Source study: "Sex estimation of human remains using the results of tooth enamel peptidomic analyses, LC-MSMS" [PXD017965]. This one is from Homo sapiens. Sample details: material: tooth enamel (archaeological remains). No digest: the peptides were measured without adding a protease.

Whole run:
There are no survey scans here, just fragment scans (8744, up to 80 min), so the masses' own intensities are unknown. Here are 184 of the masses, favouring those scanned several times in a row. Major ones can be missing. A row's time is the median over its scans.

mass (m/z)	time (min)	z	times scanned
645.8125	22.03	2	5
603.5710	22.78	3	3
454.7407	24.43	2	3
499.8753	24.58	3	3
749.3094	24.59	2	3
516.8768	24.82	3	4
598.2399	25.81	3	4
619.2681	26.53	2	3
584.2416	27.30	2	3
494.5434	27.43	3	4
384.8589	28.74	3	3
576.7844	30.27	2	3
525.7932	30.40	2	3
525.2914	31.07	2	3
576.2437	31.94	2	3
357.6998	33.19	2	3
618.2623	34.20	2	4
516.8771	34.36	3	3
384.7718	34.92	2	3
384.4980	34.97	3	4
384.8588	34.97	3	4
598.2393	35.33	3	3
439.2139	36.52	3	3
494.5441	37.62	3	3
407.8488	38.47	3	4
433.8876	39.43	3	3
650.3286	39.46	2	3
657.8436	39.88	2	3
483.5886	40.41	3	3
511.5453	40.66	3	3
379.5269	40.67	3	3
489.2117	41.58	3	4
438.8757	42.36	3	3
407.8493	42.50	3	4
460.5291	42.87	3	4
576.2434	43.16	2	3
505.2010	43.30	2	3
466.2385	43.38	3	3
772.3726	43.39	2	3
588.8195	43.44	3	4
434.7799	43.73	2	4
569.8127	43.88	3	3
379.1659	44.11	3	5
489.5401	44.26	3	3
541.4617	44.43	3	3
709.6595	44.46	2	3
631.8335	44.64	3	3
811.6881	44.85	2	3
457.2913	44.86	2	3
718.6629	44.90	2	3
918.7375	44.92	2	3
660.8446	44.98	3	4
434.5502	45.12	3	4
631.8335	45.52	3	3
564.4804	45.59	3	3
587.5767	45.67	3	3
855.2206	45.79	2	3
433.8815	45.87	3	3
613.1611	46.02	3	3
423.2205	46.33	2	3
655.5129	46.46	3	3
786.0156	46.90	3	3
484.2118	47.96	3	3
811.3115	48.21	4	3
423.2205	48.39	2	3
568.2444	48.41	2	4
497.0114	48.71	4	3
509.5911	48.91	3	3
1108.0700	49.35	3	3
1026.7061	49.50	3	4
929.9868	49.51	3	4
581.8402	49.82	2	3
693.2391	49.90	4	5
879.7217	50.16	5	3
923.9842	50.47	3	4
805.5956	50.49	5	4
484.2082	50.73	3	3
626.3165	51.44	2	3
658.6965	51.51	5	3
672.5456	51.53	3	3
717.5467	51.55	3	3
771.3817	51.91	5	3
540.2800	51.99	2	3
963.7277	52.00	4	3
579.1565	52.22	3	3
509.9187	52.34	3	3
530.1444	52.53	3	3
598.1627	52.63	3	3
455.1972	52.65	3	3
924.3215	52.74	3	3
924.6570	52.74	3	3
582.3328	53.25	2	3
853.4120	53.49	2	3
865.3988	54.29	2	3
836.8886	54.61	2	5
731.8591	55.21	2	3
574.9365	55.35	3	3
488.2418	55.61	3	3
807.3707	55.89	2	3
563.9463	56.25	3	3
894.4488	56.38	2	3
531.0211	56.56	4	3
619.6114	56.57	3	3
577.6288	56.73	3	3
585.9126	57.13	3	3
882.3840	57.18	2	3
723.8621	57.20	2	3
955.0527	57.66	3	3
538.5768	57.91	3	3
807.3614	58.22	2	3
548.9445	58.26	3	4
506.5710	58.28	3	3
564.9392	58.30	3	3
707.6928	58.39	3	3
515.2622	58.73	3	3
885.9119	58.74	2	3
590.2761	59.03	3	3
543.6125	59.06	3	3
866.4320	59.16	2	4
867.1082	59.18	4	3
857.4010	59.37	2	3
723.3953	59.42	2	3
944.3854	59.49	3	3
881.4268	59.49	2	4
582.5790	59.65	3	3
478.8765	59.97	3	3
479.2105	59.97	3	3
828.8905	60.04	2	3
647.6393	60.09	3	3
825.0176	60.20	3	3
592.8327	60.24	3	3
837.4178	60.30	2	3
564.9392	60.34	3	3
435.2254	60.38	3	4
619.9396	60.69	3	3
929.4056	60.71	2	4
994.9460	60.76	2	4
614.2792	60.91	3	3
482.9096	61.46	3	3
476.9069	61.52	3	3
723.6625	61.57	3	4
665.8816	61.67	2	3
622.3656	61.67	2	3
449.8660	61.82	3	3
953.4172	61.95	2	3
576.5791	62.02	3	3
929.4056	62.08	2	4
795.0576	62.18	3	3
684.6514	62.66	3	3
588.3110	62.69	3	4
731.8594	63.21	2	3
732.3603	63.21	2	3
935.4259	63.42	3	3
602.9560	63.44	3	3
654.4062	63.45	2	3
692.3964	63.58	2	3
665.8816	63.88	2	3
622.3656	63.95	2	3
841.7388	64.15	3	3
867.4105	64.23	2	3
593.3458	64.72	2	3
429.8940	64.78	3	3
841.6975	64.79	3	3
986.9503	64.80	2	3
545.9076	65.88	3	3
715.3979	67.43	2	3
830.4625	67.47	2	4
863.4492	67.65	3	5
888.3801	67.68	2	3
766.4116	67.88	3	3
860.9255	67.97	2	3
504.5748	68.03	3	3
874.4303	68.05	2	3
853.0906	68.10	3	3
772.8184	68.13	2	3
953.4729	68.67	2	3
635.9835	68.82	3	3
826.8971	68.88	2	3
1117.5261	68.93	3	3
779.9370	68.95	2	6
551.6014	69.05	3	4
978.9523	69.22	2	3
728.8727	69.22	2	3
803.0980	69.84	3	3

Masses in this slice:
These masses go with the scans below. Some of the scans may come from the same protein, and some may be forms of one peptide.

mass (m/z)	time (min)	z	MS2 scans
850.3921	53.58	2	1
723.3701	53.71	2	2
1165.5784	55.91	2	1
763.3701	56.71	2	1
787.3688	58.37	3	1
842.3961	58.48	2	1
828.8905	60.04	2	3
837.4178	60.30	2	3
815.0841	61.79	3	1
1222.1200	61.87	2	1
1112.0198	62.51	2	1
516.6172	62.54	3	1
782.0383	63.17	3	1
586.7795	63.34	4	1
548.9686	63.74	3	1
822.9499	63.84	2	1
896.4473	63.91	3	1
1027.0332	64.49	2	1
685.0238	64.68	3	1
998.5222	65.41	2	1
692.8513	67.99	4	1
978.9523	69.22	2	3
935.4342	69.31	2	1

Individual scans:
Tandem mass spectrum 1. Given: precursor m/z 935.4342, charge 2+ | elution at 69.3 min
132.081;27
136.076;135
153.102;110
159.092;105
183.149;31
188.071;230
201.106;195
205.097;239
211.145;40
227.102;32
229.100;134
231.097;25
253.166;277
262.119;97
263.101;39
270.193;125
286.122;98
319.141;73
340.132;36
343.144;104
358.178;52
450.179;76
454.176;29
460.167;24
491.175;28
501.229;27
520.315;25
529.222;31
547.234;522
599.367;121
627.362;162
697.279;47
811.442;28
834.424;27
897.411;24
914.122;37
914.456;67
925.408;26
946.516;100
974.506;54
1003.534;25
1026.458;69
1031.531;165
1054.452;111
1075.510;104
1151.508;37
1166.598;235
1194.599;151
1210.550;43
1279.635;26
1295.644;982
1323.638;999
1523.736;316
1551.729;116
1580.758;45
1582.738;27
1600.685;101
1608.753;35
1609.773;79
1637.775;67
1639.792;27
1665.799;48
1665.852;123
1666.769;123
Explained peaks: b11 = 1323.638, a11 = 1295.644, y5 = 547.234, a13 = 1523.736, b2-NH3 = 253.166, y1 = 205.097, a10 = 1166.598, PM-CO internal = 201.106, b9 = 1031.531, b5 = 627.362, b10 = 1194.599, immonium Y = 136.076, PM internal = 229.100, b2 = 270.193, a5 = 599.367, b13 = 1551.729, immonium W = 159.092, PMGG internal = 343.144, y14 = 1600.685, a8 = 946.516, PMG internal = 286.122, y2 = 262.119, y4 = 450.179, y3 = 319.141, b8 = 974.506, PPY internal = 358.178, PSYGYE internal = 697.279, a14 = 1580.758, b14 = 1608.753, EP internal = 227.102, b7 = 811.442, a9 = 1003.534
Proposed peptide: IRPPYPSYGYEPMGGW (99%)
From: Amelogenin, X isoform (AMELX, Q99217)

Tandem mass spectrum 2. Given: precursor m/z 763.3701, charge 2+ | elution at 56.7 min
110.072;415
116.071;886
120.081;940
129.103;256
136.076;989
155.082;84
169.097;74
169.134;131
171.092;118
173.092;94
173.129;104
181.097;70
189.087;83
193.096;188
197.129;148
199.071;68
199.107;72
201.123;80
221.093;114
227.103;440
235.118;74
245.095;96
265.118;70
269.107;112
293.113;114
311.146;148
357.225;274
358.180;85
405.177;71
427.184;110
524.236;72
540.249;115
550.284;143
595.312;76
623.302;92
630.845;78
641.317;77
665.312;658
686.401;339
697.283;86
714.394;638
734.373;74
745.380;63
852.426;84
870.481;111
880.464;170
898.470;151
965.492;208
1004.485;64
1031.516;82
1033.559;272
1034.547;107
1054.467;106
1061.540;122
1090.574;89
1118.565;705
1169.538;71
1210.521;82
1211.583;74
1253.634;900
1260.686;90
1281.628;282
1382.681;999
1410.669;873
Explained peaks: a12 = 1382.681, immonium Y = 136.076, a11 = 1253.634, y1 = 116.071, b12 = 1410.669, b10 = 1118.565, b6 = 714.394, y2-H2O = 227.103, a6 = 686.401, b11 = 1281.628, b3 = 357.225, YG-CO internal = 193.096, b8-H2O = 880.464, b9 = 1061.540, YE internal = 293.113, YG internal = 221.093, a2 = 173.129, a10 = 1090.574, y6-H2O = 697.283, PPY internal = 358.180, b2 = 201.123, b11(2+) = 641.317, PSYG internal = 405.177, YE-CO internal = 265.118
Proposed peptide: SIRPPYPSYGYEP (99%)
From: Amelogenin, X isoform (AMELX, Q99217)

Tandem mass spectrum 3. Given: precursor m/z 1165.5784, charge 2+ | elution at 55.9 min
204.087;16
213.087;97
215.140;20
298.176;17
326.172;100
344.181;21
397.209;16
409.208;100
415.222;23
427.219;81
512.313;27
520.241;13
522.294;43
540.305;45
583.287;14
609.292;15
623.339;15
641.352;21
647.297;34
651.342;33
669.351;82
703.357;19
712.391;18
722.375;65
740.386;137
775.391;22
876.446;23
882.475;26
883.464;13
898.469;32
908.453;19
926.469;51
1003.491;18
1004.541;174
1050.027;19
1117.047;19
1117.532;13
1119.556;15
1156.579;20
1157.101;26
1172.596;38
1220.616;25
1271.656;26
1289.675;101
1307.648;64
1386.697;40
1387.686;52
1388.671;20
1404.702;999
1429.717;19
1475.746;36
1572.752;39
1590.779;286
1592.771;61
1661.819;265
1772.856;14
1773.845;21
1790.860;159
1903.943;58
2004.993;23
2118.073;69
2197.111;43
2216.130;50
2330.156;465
Explained peaks: y12 = 1404.702, precursor = 2330.156, y13 = 1590.779, y14 = 1661.819, y8 = 1004.541, y15 = 1790.860, b7 = 740.386, b3 = 326.172, b4-H2O = 409.208, b2 = 213.087, b6 = 669.351, b4 = 427.219, y18 = 2118.073, b7-H2O = 722.375, y11 = 1307.648, y16 = 1903.943, y12-NH3 = 1387.686, b8 = 926.469, b5 = 540.305, b19 = 2197.111, b5-H2O = 522.294, y12-H2O = 1386.697, y5 = 647.297, b6-H2O = 651.342, a8 = 898.469, y10 = 1220.616, y17 = 2004.993, y7 = 876.446, TLEA internal = 415.222, y6 = 775.391, TLE internal = 344.181, a6 = 641.352, y15-NH3 = 1773.845, LT internal = 215.140, precursor-H2O(2+) = 1156.579, b8-H2O = 908.453, y19(2+) = 1117.047, a7 = 712.391, a3 = 298.176, y9 = 1119.556, y15-H2O = 1772.856
Proposed peptide: PDLTLEAWPSTDKTKREEVD (99%)
From: Amelogenin, X isoform (AMELX, Q99217)

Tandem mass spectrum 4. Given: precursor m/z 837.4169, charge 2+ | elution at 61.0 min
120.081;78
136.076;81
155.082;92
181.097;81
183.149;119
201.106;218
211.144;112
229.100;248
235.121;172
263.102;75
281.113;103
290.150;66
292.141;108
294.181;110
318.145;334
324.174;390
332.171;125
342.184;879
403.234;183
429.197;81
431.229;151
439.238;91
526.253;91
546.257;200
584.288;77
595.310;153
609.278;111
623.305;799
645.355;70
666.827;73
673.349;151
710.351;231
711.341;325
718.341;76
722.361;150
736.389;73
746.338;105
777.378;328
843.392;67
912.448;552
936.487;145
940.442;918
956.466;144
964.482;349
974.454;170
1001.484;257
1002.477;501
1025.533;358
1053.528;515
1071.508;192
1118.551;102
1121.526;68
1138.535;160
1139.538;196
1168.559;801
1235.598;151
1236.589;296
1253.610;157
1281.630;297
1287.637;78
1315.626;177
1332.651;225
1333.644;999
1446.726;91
Explained peaks: b3 = 342.184, PPHPGH internal = 623.305, b3-H2O = 324.174, b9 = 964.482, PGY internal = 318.145, b12 = 1281.630, y9 = 1001.484, b2 = 229.100, y6 = 710.351, y12 = 1332.651, a2 = 201.106, y10 M+1 = 1139.538, y12-NH3 = 1315.626, y10 = 1138.535, y11 = 1235.598, b6 = 673.349, PGYI internal = 431.229, a9 = 936.487, PPH internal = 332.171, PGHPGY internal = 609.278, HPG internal = 292.141, b11 = 1118.551, b4 = 439.238, PHPGH internal = 526.253, immonium Y = 136.076, HPGH internal = 429.197, immonium F = 120.081, y2-NH3 = 263.102, y12(2+) = 666.827, a6 = 645.355, y10-NH3 = 1121.526
Proposed peptide: MPLPPHPGHPGYINF (99%)
From: Amelogenin, X isoform (AMELX, Q99217) (or a close relative)

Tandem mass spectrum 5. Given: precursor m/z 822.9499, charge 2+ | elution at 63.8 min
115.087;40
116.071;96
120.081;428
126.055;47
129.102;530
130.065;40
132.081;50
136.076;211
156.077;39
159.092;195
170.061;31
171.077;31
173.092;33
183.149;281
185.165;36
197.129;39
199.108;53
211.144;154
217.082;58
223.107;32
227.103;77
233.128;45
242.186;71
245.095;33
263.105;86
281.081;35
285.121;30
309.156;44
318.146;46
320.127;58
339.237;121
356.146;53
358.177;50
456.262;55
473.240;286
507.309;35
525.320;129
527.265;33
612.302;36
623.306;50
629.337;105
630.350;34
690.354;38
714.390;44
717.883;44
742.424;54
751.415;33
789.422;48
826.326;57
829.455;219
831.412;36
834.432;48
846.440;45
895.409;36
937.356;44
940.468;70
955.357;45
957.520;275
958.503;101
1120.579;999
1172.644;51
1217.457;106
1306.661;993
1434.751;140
Explained peaks: y9 = 1120.579, y10 = 1306.661, y4 = 473.240, a2 = 183.149, y8 = 957.520, y7 = 829.455, immonium Y = 136.076, immonium W = 159.092, b2 = 211.144, y11 = 1434.751, b4 = 525.320, b3 = 339.237, y5 = 629.337, y1 = 116.071, LK internal = 242.186, y6 = 742.424, b9 = 1172.644, y3-H2O = 358.177, y11(2+) = 717.883, b4-H2O = 507.309
Proposed peptide: PLKWYQSIRPPYP (99%)
From: Amelogenin, X isoform (AMELX, Q99217)

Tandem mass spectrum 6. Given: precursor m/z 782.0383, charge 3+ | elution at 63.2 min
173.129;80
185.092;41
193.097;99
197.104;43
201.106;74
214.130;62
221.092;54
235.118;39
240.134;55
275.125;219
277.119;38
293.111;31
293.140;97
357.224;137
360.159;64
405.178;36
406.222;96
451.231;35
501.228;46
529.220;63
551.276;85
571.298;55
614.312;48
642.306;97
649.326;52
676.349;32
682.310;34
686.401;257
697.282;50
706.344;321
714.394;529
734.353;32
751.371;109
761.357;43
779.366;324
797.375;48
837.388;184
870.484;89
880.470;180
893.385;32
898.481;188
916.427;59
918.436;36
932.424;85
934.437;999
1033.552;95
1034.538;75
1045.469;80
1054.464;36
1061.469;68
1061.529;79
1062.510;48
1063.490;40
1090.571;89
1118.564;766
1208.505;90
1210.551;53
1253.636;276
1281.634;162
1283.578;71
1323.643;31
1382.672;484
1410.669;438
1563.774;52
Relative to scan 2, this peptide measures about 818.37 Da heavier. Shared peaks include that scan's b3, b6, b9, b10, b11 and b12. Shifted by that mass: that scan's y1 to 934.437 (y8 here).
Explained peaks: y8 = 934.437, b10 = 1118.564, b6 = 714.394, a12 = 1382.672, b12 = 1410.669, y6 = 706.344, a11 = 1253.636, a6 = 686.401, y2-H2O = 275.125, b8 = 898.481, y7 = 837.388, b8-H2O = 880.470, b11 = 1281.634, b3 = 357.224, YG-CO internal = 193.097, PMGGWL internal = 642.306, y2 = 293.140, y3 = 406.222, a9 = 1033.552, a10 = 1090.571, a8 = 870.484, b10-NH3(2+) = 551.276, y9-H2O = 1045.469, a2 = 173.129, b9 = 1061.529, y11 = 1283.578, YG internal = 221.092, y5 = 649.326, PSYGYE internal = 697.282, PS internal = 185.092, y9 = 1063.490, PSYG internal = 405.178
Proposed peptide: SIRPPYPSYGYEPMGGWLHH (99%)
From: Amelogenin, X isoform (AMELX, Q99217)

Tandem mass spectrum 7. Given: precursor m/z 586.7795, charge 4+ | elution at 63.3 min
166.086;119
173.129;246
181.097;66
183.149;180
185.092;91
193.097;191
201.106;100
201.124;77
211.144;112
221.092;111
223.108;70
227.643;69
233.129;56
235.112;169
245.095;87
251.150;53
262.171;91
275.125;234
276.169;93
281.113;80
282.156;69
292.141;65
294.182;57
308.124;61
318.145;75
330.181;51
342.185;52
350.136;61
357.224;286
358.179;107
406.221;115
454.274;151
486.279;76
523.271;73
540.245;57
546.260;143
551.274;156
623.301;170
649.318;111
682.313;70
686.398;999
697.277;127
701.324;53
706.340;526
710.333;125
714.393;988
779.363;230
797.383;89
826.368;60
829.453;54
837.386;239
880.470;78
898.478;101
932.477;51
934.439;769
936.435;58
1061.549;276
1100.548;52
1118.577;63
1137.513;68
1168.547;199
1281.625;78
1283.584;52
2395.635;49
Same neutral mass as scan 6, at another charge and at about the same time. Recurring here: scan 6's b10, b11, y3, y5, y6, y7, y8 and y11.
Explained peaks: a6 = 686.398, b6 = 714.393, y8 = 934.439, y6 = 706.340, b3 = 357.224, b9 = 1061.549, a2 = 173.129, y7 = 837.386, y2-H2O = 275.125, YG-CO internal = 193.097, b10-NH3(2+) = 551.274, b4 = 454.274, y3 = 406.221, y5 = 649.318, YG internal = 221.092, PPY internal = 358.179, b8 = 898.478, b5(2+) = 276.169, PS internal = 185.092, b8-H2O = 880.470, b11 = 1281.625, b2 = 201.124, b4(2+) = 227.643, b10 = 1118.577, GYE internal = 350.136, SYG internal = 308.124, LH internal = 251.150, y11 = 1283.584, b10-H2O = 1100.548
Proposed peptide: SIRPPYPSYGYEPMGGWLHH (99%)
From: Amelogenin, X isoform (AMELX, Q99217)

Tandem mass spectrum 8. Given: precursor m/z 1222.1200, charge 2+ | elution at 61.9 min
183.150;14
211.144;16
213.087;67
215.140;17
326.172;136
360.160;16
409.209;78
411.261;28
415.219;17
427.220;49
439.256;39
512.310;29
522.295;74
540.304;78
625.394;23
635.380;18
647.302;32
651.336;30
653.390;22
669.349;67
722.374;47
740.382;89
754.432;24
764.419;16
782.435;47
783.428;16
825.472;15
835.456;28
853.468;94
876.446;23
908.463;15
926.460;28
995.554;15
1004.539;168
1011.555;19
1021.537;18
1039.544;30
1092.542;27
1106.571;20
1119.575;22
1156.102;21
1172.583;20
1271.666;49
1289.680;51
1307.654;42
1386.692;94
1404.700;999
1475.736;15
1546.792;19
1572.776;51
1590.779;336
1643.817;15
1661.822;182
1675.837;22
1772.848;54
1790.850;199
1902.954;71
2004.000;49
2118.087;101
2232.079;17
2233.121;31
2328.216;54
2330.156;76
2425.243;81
Compared with scan 3, this peptide measures about 113.08 Da heavier. Recurring here: that scan's y8, y9, y11, y12, y13, y14, y15 and y18. Shifted by that mass: scan 3's b2 to 326.172 (b3 here), b3 to 439.256 (b4 here), b4 to 540.304 (b5 here), b5 to 653.390 (b6 here), b6 to 782.435 (b7 here).
Explained peaks: y12 = 1404.700, y13 = 1590.779, y15 = 1790.850, y14 = 1661.822, y8 = 1004.539, b3 = 326.172, y18 = 2118.087, y12-H2O = 1386.692, b8 = 853.468, b5 = 540.304, y20 = 2330.156, b5-H2O = 522.295, PDLTLE internal = 669.349, PD internal = 213.087, y15-H2O = 1772.848, y13-H2O = 1572.776, PDLT internal = 427.220, b7 = 782.435, y11 = 1307.654, b4 = 439.256, y5 = 647.302, y19 = 2233.121, b9 = 1039.544, a5 = 512.310, a4 = 411.261, b8-H2O = 835.456, a7 = 754.432, y7 = 876.446, a6 = 625.394, b6 = 653.390, y9 = 1119.575, a9 = 1011.555, b9-H2O = 1021.537, b6-H2O = 635.380, LT internal = 215.140, TLEA internal = 415.219, b7-H2O = 764.419, b2 = 211.144, a8 = 825.472, y14-H2O = 1643.817, a2 = 183.150
Proposed peptide: LPDLTLEAWPSTDKTKREEVD (99%)
From: Amelogenin, X isoform (AMELX, Q99217)

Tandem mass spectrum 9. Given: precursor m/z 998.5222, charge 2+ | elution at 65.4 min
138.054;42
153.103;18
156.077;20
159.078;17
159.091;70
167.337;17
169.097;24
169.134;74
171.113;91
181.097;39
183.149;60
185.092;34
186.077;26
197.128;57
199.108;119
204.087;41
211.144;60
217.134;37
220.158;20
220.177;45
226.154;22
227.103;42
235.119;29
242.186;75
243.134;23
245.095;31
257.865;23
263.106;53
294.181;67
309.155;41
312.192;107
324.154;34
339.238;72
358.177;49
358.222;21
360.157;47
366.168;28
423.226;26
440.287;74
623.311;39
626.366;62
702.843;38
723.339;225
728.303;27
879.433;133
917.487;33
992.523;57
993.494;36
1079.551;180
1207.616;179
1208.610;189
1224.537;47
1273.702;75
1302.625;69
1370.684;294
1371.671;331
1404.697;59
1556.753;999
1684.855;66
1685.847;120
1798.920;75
Explained peaks: y12 = 1556.753, y11 = 1370.684, y6 = 723.339, y10 M+1 = 1208.610, y9 = 1079.551, y10 = 1207.616, y7 = 879.433, y13 M+1 = 1685.847, b2 = 199.108, b3 = 312.192, a2 = 171.113, b10 = 1273.702, LK internal = 242.186, b4 = 440.287, PLK internal = 339.238, immonium W = 159.091, b3-H2O = 294.181, y13 = 1684.855, b5 = 626.366, PL internal = 211.144, PL-CO internal = 183.149, y8 = 992.523, PPY internal = 358.177, b2-H2O = 181.097, PS internal = 185.092, b7 = 917.487, y3 = 366.168
Proposed peptide: TPLKWYQSIRPPYPSY (99%)
From: Amelogenin, X isoform (AMELX, Q99217)

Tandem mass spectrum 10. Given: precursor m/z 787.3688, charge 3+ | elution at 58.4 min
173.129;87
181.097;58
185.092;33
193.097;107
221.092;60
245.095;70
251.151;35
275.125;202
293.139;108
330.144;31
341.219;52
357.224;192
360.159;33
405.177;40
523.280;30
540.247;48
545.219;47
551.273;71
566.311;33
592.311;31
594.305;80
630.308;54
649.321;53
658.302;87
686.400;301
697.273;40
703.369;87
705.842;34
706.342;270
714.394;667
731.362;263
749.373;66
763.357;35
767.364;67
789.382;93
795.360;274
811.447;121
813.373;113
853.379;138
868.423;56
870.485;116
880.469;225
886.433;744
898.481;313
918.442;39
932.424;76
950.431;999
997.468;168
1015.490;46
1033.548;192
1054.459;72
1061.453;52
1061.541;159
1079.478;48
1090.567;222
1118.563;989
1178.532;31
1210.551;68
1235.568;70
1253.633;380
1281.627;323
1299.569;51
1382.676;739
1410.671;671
Against scan 6, this peptide measures about 15.99 Da heavier. The peaks in common include that scan's b8, b9, b10, b11, b12, y2, y5 and y6. Moved by the same mass: scan 6's y7 to 853.379, y8 to 950.431, y9 to 1079.478, y11 to 1299.569.
Explained peaks: y8 = 950.431, b10 = 1118.563, y8-CH4SO = 886.433, a12 = 1382.676, b12 = 1410.671, b6 = 714.394, a11 = 1253.633, b11 = 1281.627, b8 = 898.481, a6 = 686.400, y6 = 706.342, b8-H2O = 880.469, a10 = 1090.567, y2-H2O = 275.125, a9 = 1033.548, b3 = 357.224, b9 = 1061.541, y7 = 853.379, b7 = 811.447, a8 = 870.485, y2 = 293.139, YG-CO internal = 193.097, y7-CH4SO = 789.382, PM[+15.9949]GGWL internal = 658.302, a2 = 173.129, b10-NH3(2+) = 551.273, y11-CH4SO = 1235.568, PM[+15.9949] internal = 245.095, YG internal = 221.092, y5 = 649.321, y9-H2O = 1061.453, y11 = 1299.569, y9(2+) = 540.247, y9 = 1079.478, PM[+15.9949]GGW internal = 545.219, PSYG internal = 405.177, LH internal = 251.151, b12(2+) = 705.842, PS internal = 185.092, y10-CH4SO = 1178.532
Proposed peptide: SIRPPYPSYGYEPM[+15.9949]GGWLHH (99%)
From: Amelogenin, X isoform (AMELX, Q99217)

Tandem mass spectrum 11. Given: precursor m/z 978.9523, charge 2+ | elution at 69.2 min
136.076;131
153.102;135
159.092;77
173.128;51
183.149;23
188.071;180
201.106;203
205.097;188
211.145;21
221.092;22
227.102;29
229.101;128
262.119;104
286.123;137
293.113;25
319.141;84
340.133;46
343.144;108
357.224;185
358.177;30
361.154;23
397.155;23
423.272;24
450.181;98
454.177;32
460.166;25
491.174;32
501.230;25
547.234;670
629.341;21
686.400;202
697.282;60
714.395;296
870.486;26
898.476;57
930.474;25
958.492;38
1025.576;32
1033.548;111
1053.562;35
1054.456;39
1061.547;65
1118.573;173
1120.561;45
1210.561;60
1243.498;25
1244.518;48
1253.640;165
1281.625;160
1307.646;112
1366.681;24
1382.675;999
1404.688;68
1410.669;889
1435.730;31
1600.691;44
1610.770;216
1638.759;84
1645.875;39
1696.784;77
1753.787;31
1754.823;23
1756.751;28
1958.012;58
Against scan 1, this peptide measures about 87.04 Da heavier. The peaks in common include that scan's y1, y2, y3, y4, y5 and y14. Moved by the same mass: scan 1's b2 to 357.224 (b3 here), b5 to 714.395 (b6 here), b7 to 898.476 (b8 here), b8 to 1061.547 (b9 here), b9 to 1118.573 (b10 here).
Explained peaks: a12 = 1382.675, b12 = 1410.669, y5 = 547.234, b6 = 714.395, a14 = 1610.770, PM-CO internal = 201.106, a6 = 686.400, y1 = 205.097, b3 = 357.224, b10 = 1118.573, a11 = 1253.640, b11 = 1281.625, PMG internal = 286.123, immonium Y = 136.076, PM internal = 229.101, a9 = 1033.548, PMGG internal = 343.144, y2 = 262.119, y4 = 450.181, b14 = 1638.759, y3 = 319.141, immonium W = 159.092, b9 = 1061.547, PSYGYE internal = 697.282, b8 = 898.476, a2 = 173.128, y14 = 1600.691, PPY internal = 358.177, EP internal = 227.102, a8 = 870.486, YE internal = 293.113, y11 = 1243.498, YG internal = 221.092
Proposed peptide: SIRPPYPSYGYEPMGGW (99%)
From: Amelogenin, X isoform (AMELX, Q99217)

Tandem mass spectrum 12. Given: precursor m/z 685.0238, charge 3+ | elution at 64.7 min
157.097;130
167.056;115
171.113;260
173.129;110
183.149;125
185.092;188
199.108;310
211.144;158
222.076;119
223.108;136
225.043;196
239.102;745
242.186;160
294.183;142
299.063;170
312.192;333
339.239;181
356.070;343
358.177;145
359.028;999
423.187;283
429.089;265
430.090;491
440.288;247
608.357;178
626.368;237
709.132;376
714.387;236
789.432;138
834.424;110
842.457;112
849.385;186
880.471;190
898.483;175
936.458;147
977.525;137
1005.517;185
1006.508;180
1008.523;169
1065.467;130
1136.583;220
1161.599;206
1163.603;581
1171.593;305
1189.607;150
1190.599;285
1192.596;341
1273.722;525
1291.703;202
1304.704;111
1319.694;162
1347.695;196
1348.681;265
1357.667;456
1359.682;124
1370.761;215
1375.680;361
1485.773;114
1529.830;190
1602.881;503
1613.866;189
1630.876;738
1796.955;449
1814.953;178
Relative to scan 9, the neutral mass is about 57.02 Da heavier. The peaks in common include that scan's b2, b3, b4 and b5. Moved by the same mass: that scan's y3 to 423.187 (y4 here), y7 to 936.458 (y8 here), y9 to 1136.583 (y10 here).
Explained peaks: y2 = 239.102, b13 = 1630.876, a13 = 1602.881, b15-H2O = 1796.955, b3 = 312.192, b2 = 199.108, y4 = 423.187, a2 = 171.113, b4 = 440.288, b5 = 626.368, y10 = 1136.583, b11 = 1370.761, PLK internal = 339.239, b5-H2O = 608.357, b15 = 1814.953, y8 = 936.458, PPY internal = 358.177, b3-H2O = 294.183, b6 = 789.432
Proposed peptide: TPLKWYQSIRPPYPSYG (99%)
From: Amelogenin, X isoform (AMELX, Q99217)

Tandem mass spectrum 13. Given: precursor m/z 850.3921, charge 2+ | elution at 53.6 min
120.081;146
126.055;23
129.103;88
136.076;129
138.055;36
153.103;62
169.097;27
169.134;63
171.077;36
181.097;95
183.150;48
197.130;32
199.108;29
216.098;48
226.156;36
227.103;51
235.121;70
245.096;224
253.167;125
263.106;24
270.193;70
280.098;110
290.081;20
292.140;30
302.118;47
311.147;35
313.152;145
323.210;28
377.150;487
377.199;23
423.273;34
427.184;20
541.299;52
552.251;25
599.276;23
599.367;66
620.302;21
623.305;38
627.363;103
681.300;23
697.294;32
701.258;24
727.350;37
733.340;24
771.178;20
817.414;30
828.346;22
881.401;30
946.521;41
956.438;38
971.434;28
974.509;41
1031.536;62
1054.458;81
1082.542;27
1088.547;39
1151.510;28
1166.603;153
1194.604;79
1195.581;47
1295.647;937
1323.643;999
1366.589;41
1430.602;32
Relative to scan 1, the neutral mass is about 170.08 Da lighter. Shared peaks include scan 1's b2, b5, b8, b9, b10 and b11. Moved by the same mass: scan 1's y4 to 280.098 (y3 here), y5 to 377.150 (y4 here), y14 to 1430.602 (y13 here).
Explained peaks: b11 = 1323.643, a11 = 1295.647, y4 = 377.150, a10 = 1166.603, y4-CH4SO = 313.152, immonium Y = 136.076, b2-NH3 = 253.167, y3 = 280.098, b5 = 627.363, b10 = 1194.604, b2 = 270.193, a5 = 599.367, b9 = 1031.536, y3-CH4SO = 216.098, PM[+15.9949]G internal = 302.118, a8 = 946.521, b8 = 974.509, y13 = 1430.602
Proposed peptide: IRPPYPSYGYEPM[+15.9949]GG (99%)
From: Amelogenin, X isoform (AMELX, Q99217)

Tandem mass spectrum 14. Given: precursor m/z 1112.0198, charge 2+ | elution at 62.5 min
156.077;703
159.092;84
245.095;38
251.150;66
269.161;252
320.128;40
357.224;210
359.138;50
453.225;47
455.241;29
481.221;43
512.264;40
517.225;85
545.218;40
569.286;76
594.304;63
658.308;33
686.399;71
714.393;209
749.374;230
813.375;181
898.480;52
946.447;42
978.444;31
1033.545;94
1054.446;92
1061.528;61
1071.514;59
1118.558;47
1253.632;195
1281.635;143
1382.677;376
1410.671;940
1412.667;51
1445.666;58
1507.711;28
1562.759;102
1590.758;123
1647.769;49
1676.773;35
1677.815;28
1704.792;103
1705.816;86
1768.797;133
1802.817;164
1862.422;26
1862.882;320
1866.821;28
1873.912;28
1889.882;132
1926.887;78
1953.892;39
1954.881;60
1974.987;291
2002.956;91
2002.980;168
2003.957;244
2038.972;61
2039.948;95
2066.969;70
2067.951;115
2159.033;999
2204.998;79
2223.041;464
Compared with scan 10, the neutral mass is about 137.06 Da lighter. Shared peaks include scan 10's b3, b6, b8, b9, b10, b11 and b12. Moved by the same mass: scan 10's y2 to 156.077 (y1 here), y5 to 512.264 (y4 here), y6 to 569.286 (y5 here), y8 to 813.375 (y7 here).
Explained peaks: b12 = 1410.671, y1 = 156.077, precursor = 2223.041, a12 = 1382.677, y2 = 269.161, b18-CH4SO = 2003.957, y7-CH4SO = 749.374, b3 = 357.224, b6 = 714.393, a11 = 1253.632, y7 = 813.375, y16-CH4SO = 1802.817, b11 = 1281.635, b16 = 1768.797, b14-CH4SO = 1590.758, b18 = 2067.951, a9 = 1033.545, immonium W = 159.092, a17 = 1926.887, y5 = 569.286, a6 = 686.399, y2-H2O = 251.150, b9 = 1061.528, b17 = 1954.881, b8 = 898.480, PM[+15.9949]GG internal = 359.138, b10 = 1118.558, y4 = 512.264, PM[+15.9949]GGW internal = 545.218, y3 = 455.241, b13 = 1507.711, y16 = 1866.821
Proposed peptide: SIRPPYPSYGYEPM[+15.9949]GGWLH (99%)
From: Amelogenin, X isoform (AMELX, Q99217)

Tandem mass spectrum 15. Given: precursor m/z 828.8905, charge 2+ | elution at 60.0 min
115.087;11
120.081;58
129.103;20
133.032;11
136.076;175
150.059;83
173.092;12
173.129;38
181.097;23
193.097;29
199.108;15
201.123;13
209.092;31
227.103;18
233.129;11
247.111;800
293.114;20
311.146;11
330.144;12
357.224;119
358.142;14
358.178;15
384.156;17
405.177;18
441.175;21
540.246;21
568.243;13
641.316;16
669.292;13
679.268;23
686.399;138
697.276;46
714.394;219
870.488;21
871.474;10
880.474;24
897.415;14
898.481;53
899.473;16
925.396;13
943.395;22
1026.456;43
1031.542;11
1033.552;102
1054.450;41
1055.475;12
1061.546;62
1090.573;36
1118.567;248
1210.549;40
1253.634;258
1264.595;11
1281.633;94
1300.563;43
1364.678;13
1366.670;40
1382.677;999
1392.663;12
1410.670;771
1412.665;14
Against scan 2, this peptide measures about 131.04 Da heavier. Shared peaks include that scan's b2, b3, b6, b9, b10, b11, b11(2+) and b12. Shifted by that mass: scan 2's y1 to 247.111 (y2 here).
Explained peaks: a12 = 1382.677, y2 = 247.111, b12 = 1410.670, a11 = 1253.634, b10 = 1118.567, b6 = 714.394, immonium Y = 136.076, a6 = 686.399, b3 = 357.224, a9 = 1033.552, b11 = 1281.633, y1 = 150.059, b9 = 1061.546, b8 = 898.481, y11 = 1300.563, a2 = 173.129, a10 = 1090.573, EP-H2O internal = 209.092, b8-H2O = 880.474, y8 = 943.395, a8 = 870.488, YE internal = 293.114, EP internal = 227.103, PSYG internal = 405.177, YGY internal = 384.156, b11(2+) = 641.316, PPY internal = 358.178, EP-CO internal = 199.108, y3-H2O = 358.142, b2 = 201.123, PSYGY internal = 568.243, b12-H2O = 1392.663, b11-NH3 = 1264.595
Proposed peptide: SIRPPYPSYGYEPM (99%)
From: Amelogenin, X isoform (AMELX, Q99217)

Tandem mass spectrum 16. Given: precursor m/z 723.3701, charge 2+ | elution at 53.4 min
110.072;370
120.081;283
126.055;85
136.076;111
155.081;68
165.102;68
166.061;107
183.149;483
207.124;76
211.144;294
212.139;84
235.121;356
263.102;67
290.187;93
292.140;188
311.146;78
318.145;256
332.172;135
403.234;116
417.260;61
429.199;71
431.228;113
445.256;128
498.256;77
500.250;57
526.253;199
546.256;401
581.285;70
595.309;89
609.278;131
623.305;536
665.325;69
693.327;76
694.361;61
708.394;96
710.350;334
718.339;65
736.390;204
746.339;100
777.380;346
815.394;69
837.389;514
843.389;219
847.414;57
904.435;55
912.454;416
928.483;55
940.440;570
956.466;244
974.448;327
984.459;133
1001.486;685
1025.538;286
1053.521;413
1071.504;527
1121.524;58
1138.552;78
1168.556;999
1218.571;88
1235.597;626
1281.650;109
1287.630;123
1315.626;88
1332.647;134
Compared with scan 4, this peptide measures about 228.09 Da lighter. Shared peaks include that scan's y6, y9, y10, y11 and y12. Shifted by that mass: scan 4's b4 to 211.144 (b2 here), b6 to 445.256 (b4 here), b9 to 736.390 (b7 here), b12 to 1053.521 (b10 here).
Explained peaks: y9 = 1001.486, y11 = 1235.597, PPHPGH internal = 623.305, a2 = 183.149, b10 = 1053.521, immonium H = 110.072, y6 = 710.350, b2 = 211.144, a10 = 1025.538, immonium F = 120.081, PGY internal = 318.145, b7 = 736.390, PHPGH internal = 526.253, HPG internal = 292.140, PPH internal = 332.172, y12 = 1332.647, y9-NH3 = 984.459, PGHPGY internal = 609.278, b4 = 445.256, PGYI internal = 431.228, immonium Y = 136.076, a7 = 708.394, b3-H2O = 290.187, y12-NH3 = 1315.626, y11-NH3 = 1218.571, y10 = 1138.552, y6-NH3 = 693.327, HPGH internal = 429.199, y2-NH3 = 263.102, a4 = 417.260, y10-NH3 = 1121.524, y7 = 847.414, y8 = 904.435
Proposed peptide: LPPHPGHPGYINF (99%)
From: Amelogenin, X isoform (AMELX, Q99217) (or a close relative)

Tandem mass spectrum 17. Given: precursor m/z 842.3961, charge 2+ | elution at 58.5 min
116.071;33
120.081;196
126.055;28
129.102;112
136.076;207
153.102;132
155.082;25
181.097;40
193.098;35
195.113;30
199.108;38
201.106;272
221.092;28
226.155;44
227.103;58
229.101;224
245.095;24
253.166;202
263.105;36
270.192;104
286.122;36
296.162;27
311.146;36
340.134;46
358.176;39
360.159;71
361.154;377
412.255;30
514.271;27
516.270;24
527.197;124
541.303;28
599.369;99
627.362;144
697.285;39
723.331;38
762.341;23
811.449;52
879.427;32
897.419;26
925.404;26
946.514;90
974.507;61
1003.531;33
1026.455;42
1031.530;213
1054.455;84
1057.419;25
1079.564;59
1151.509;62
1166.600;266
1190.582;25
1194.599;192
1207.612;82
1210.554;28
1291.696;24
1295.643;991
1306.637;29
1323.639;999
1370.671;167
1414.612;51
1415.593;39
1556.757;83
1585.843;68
Relative to scan 13, this peptide measures about 15.99 Da lighter. Recurring here: scan 13's b2, b5, b8, b9, b10 and b11. Moved by the same mass: scan 13's y4 to 361.154, y13 to 1414.612.
Explained peaks: b11 = 1323.639, a11 = 1295.643, y4 = 361.154, a10 = 1166.600, b9 = 1031.530, immonium Y = 136.076, b2-NH3 = 253.166, b10 = 1194.599, b5 = 627.362, b2 = 270.192, a5 = 599.369, a8 = 946.514, b8 = 974.507, b7 = 811.449, y13 = 1414.612, PSYGYE internal = 697.285, PPY internal = 358.176, PMG internal = 286.122, a9 = 1003.531, y10 = 1057.419, b9(2+) = 516.270
Proposed peptide: IRPPYPSYGYEPMGG (99%)
From: Amelogenin, X isoform (AMELX, Q99217)

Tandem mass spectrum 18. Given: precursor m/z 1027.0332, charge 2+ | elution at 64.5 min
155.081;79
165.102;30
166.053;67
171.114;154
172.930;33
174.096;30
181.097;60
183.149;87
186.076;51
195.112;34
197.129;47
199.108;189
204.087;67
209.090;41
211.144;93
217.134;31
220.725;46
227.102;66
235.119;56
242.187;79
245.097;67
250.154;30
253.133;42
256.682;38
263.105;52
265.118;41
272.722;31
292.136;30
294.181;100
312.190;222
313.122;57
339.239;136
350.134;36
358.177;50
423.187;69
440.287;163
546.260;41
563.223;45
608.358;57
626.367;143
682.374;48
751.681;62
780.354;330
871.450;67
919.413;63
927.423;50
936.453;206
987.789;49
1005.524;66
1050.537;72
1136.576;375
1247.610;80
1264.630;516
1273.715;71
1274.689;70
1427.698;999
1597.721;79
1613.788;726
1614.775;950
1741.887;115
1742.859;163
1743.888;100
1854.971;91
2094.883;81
Same neutral mass as scan 12, in a different charge state and at about the same time. The peaks in common include that scan's b2, b3, b4, b5, y4, y8 and y10.
Explained peaks: y12 = 1427.698, y13 = 1613.788, y11 = 1264.630, y10 = 1136.576, y7 = 780.354, b3 = 312.190, y8 = 936.453, b2 = 199.108, b4 = 440.287, a2 = 171.114, b5 = 626.367, PLK internal = 339.239, y14 = 1741.887, b3-H2O = 294.181, PL internal = 211.144, y15 = 1854.971, PL-CO internal = 183.149, y11-NH3 = 1247.610, LK internal = 242.187, b10 = 1273.715, y4 = 423.187, y14(2+) = 871.450, y8-NH3 = 919.413, b2-H2O = 181.097, b5-H2O = 608.358, PPY internal = 358.177, PP internal = 195.112
Proposed peptide: TPLKWYQSIRPPYPSYG (99%)
From: Amelogenin, X isoform (AMELX, Q99217)

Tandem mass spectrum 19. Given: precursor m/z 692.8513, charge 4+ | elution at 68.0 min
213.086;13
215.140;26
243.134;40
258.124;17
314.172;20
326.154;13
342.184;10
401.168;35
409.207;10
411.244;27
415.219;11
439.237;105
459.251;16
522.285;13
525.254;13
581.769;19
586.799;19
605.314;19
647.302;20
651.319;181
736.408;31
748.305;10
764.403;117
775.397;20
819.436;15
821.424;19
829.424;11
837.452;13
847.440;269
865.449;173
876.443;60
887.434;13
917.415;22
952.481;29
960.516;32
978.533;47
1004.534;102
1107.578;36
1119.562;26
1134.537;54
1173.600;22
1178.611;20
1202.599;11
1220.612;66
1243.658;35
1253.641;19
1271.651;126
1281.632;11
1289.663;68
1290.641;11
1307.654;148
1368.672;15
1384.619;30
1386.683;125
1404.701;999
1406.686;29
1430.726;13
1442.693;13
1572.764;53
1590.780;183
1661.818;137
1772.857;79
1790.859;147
Against scan 8, this peptide measures about 325.15 Da heavier. Recurring here: scan 8's y7, y8, y9, y11, y12, y13, y14 and y15. Moved by the same mass: scan 8's b3 to 651.319 (b6 here), b4 to 764.403 (b7 here), b5 to 865.449 (b8 here), b6 to 978.533 (b9 here), b7 to 1107.578 (b10 here).
Explained peaks: y12 = 1404.701, b8-H2O = 847.440, y13 = 1590.780, b6 = 651.319, b8 = 865.449, y11 = 1307.654, y15 = 1790.859, y14 = 1661.818, y12-H2O = 1386.683, b7 = 764.403, b4 = 439.237, y8 = 1004.534, y15-H2O = 1772.857, y10 = 1220.612, y7 = 876.443, y13-H2O = 1572.764, b9 = 978.533, LE internal = 243.134, b10 = 1107.578, PSTD internal = 401.168, b9-H2O = 960.516, a7 = 736.408, y16(2+) = 952.481, a4 = 411.244, LT internal = 215.140, y9 = 1119.562, b11 = 1178.611, y6 = 775.397, LEA internal = 314.172, y5 = 647.302, AW internal = 258.124, b3 = 326.154, PD internal = 213.086, a8 = 837.452, TLEA internal = 415.219, y10-H2O = 1202.599, PML internal = 342.184
Proposed peptide: PPMLPDLTLEAWPSTDKTKREEVD (99%)
From: Amelogenin, X isoform (AMELX, Q99217)

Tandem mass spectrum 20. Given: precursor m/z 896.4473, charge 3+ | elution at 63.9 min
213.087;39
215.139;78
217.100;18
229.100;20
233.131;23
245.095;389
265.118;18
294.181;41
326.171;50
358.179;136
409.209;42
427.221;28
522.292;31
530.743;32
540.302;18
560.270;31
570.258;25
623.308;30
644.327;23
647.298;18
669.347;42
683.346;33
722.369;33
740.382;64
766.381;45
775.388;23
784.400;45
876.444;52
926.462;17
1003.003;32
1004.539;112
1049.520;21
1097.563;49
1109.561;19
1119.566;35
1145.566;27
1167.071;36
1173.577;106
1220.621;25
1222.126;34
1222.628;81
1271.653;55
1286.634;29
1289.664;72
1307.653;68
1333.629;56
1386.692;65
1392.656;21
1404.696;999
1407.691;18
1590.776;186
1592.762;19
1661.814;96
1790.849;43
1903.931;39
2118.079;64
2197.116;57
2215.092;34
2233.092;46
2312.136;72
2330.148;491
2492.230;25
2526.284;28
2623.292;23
Relative to scan 19, the neutral mass is about 81.06 Da lighter. The peaks in common include scan 19's y8, y9, y10, y11, y12, y13, y14 and y15. Shifted by that mass: scan 19's b3 to 245.095 (b2 here), b4 to 358.179 (b3 here), b6 to 570.258 (b5 here), b7 to 683.346 (b6 here), b8 to 784.400 (b7 here).
Explained peaks: y12 = 1404.696, y20 = 2330.148, b2 = 245.095, y13 = 1590.776, b3 = 358.179, y8 = 1004.539, y14 = 1661.814, y21(2+) M+1 = 1222.628, LT internal = 215.139, y20-H2O = 2312.136, y11 = 1307.653, y12-H2O = 1386.692, y18 = 2118.079, b19 = 2197.116, y7 = 876.444, LPD internal = 326.171, b10 = 1097.563, y19 = 2233.092, b7 = 784.400, b7-H2O = 766.381, y15 = 1790.849, PDLTLE internal = 669.347, b3-CH4SO = 294.181, PD internal = 213.087, y16 = 1903.931, y9 = 1119.566, y19-H2O = 2215.092, y21(2+) = 1222.126, b6 = 683.346, y17(2+) = 1003.003, y22-H2O(2+) = 1286.634, y22-CH4SO = 2526.284, PDLT internal = 427.221, y10 = 1220.621, b5 = 570.258, y6 = 775.388, a2 = 217.100, PDLTL internal = 540.302, y5 = 647.298
Proposed peptide: PM[+15.9949]LPDLTLEAWPSTDKTKREEVD (98%)
From: Amelogenin, X isoform (AMELX, Q99217)

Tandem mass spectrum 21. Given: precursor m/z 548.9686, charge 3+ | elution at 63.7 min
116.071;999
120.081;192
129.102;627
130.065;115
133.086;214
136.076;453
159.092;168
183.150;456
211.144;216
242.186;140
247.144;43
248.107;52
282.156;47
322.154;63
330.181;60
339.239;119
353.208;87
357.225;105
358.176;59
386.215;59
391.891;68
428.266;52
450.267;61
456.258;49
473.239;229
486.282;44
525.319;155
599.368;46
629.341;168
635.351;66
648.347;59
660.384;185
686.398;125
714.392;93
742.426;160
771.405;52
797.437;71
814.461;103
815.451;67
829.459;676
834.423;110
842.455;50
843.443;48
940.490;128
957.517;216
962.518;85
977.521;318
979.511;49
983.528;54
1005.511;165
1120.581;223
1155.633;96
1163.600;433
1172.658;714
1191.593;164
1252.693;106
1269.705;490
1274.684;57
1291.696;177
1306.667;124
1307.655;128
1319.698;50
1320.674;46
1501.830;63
Same neutral mass as scan 5, at another charge and at about the same time. The peaks in common include that scan's y1, y4, y5, y6, y7, y8, y9 and y10.
Explained peaks: y1 = 116.071, b9 = 1172.658, y7 = 829.459, b10 = 1269.705, a2 = 183.150, immonium Y = 136.076, y4 = 473.239, y9 = 1120.581, y8 = 957.517, b2 = 211.144, y5 = 629.341, immonium W = 159.092, y6 = 742.426, b4 = 525.319, LK internal = 242.186, y8-NH3 = 940.490, y10 = 1306.667, b3 = 339.239, b10-NH3 = 1252.693, SIR internal = 357.225, b9-NH3 = 1155.633, y3-H2O = 358.176, LKW internal = 428.266
Proposed peptide: PLKWYQSIRPPYP (99%)
From: Amelogenin, X isoform (AMELX, Q99217)

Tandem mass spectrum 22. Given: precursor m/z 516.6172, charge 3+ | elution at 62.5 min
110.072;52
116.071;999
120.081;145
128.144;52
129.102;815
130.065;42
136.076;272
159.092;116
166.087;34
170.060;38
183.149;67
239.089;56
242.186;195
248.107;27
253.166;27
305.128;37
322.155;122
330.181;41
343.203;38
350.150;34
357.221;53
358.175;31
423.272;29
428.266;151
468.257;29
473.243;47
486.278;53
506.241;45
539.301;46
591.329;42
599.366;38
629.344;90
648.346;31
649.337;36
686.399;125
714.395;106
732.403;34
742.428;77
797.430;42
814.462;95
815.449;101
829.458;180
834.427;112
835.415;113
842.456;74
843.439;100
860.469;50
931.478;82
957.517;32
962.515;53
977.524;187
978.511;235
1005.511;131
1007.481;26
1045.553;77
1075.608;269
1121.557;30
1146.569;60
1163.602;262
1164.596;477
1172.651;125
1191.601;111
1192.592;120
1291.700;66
Against scan 21, the neutral mass is about 97.05 Da lighter. The peaks in common include that scan's y1, y4, y5, y6, y7 and y8. Moved by the same mass: scan 21's b3 to 242.186 (b2 here), b4 to 428.266 (b3 here), b9 to 1075.608 (b8 here), b10 to 1172.651 (b9 here).
Explained peaks: y1 = 116.071, immonium Y = 136.076, b8 = 1075.608, b2 = 242.186, y7 = 829.458, b3 = 428.266, b9 = 1172.651, immonium W = 159.092, y5 = 629.344, y6 = 742.428, y4 = 473.243, b4 = 591.329, y8 = 957.517, y3-H2O = 358.175
Proposed peptide: LKWYQSIRPPYP (99%)
From: Amelogenin, X isoform (AMELX, Q99217)

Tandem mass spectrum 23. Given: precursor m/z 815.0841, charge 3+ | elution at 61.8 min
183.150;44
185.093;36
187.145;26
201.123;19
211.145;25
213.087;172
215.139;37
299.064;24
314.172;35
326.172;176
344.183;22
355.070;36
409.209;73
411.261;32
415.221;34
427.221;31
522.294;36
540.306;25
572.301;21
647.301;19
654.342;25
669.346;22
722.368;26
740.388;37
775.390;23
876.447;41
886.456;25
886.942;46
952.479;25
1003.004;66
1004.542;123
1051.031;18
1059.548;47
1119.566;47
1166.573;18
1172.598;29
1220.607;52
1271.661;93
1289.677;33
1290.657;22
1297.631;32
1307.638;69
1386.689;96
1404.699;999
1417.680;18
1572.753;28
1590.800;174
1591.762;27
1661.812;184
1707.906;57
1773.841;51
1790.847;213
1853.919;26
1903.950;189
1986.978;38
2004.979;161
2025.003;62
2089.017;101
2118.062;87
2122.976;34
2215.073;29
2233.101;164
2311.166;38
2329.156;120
Same neutral mass as scan 8, in a different charge state and at about the same time. Recurring here: scan 8's y9, y11, y12, y13, y14, y15, y18 and y19.
Explained peaks: y12 = 1404.699, y15 = 1790.847, y16 = 1903.950, y14 = 1661.812, b3 = 326.172, y13 = 1590.800, PD internal = 213.087, y19 = 2233.101, y17 = 2004.979, y8 = 1004.542, y12-H2O = 1386.689, y18 = 2118.062, y11 = 1307.638, y17(2+) = 1003.004, y10 = 1220.607, y15-NH3 = 1773.841, y18(2+) = 1059.548, y9 = 1119.566, y15-H2O(2+) = 886.942, a2 = 183.150, y7 = 876.447, y17-H2O = 1986.978, LT internal = 215.139, b5-H2O = 522.294, PS internal = 185.093, LEA internal = 314.172, TLEA internal = 415.221, PDLT internal = 427.221, y19-H2O = 2215.073, y13-H2O = 1572.753, LT-CO internal = 187.145, b2 = 211.145, b5 = 540.306, y16(2+) = 952.479, y6 = 775.390, PDLTLE internal = 669.346, TLE internal = 344.183, y5 = 647.301, y18-NH3(2+) = 1051.031
Proposed peptide: LPDLTLEAWPSTDKTKREEVD (99%)
From: Amelogenin, X isoform (AMELX, Q99217)

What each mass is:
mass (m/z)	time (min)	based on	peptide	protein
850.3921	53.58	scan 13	IRPPYPSYGYEPM[+15.9949]GG	AMELX
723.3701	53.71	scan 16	LPPHPGHPGYINF	AMELX (or a close relative)
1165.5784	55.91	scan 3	PDLTLEAWPSTDKTKREEVD	AMELX
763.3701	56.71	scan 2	SIRPPYPSYGYEP	AMELX
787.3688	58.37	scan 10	SIRPPYPSYGYEPM[+15.9949]GGWLHH	AMELX
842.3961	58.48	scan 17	IRPPYPSYGYEPMGG	AMELX
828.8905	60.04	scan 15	SIRPPYPSYGYEPM	AMELX
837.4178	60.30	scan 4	MPLPPHPGHPGYINF	AMELX (or a close relative)
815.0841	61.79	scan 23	LPDLTLEAWPSTDKTKREEVD	AMELX
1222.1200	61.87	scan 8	LPDLTLEAWPSTDKTKREEVD	AMELX
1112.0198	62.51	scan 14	SIRPPYPSYGYEPM[+15.9949]GGWLH	AMELX
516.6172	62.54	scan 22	LKWYQSIRPPYP	AMELX
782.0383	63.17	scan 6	SIRPPYPSYGYEPMGGWLHH	AMELX
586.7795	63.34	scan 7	SIRPPYPSYGYEPMGGWLHH	AMELX
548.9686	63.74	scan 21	PLKWYQSIRPPYP	AMELX
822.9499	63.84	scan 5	PLKWYQSIRPPYP	AMELX
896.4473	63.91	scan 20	PM[+15.9949]LPDLTLEAWPSTDKTKREEVD	AMELX
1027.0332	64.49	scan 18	TPLKWYQSIRPPYPSYG	AMELX
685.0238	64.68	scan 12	TPLKWYQSIRPPYPSYG	AMELX
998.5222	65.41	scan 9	TPLKWYQSIRPPYPSY	AMELX
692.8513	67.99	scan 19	PPMLPDLTLEAWPSTDKTKREEVD	AMELX
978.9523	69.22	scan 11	SIRPPYPSYGYEPMGGW	AMELX
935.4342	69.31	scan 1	IRPPYPSYGYEPMGGW	AMELX

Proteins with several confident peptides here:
- Scans 1, 2, 3, 4, 5, 6, 7, 8, 9, 10, 11, 12, 13, 14, 15, 16, 17, 18, 19, 20, 21, 22 and 23: 17 peptides of Amelogenin, X isoform (AMELX, Q99217). These scans cover residues 17-31, 37-63 and 168-191 of its 191 residues. 2 of the peptides could also come from a close relative.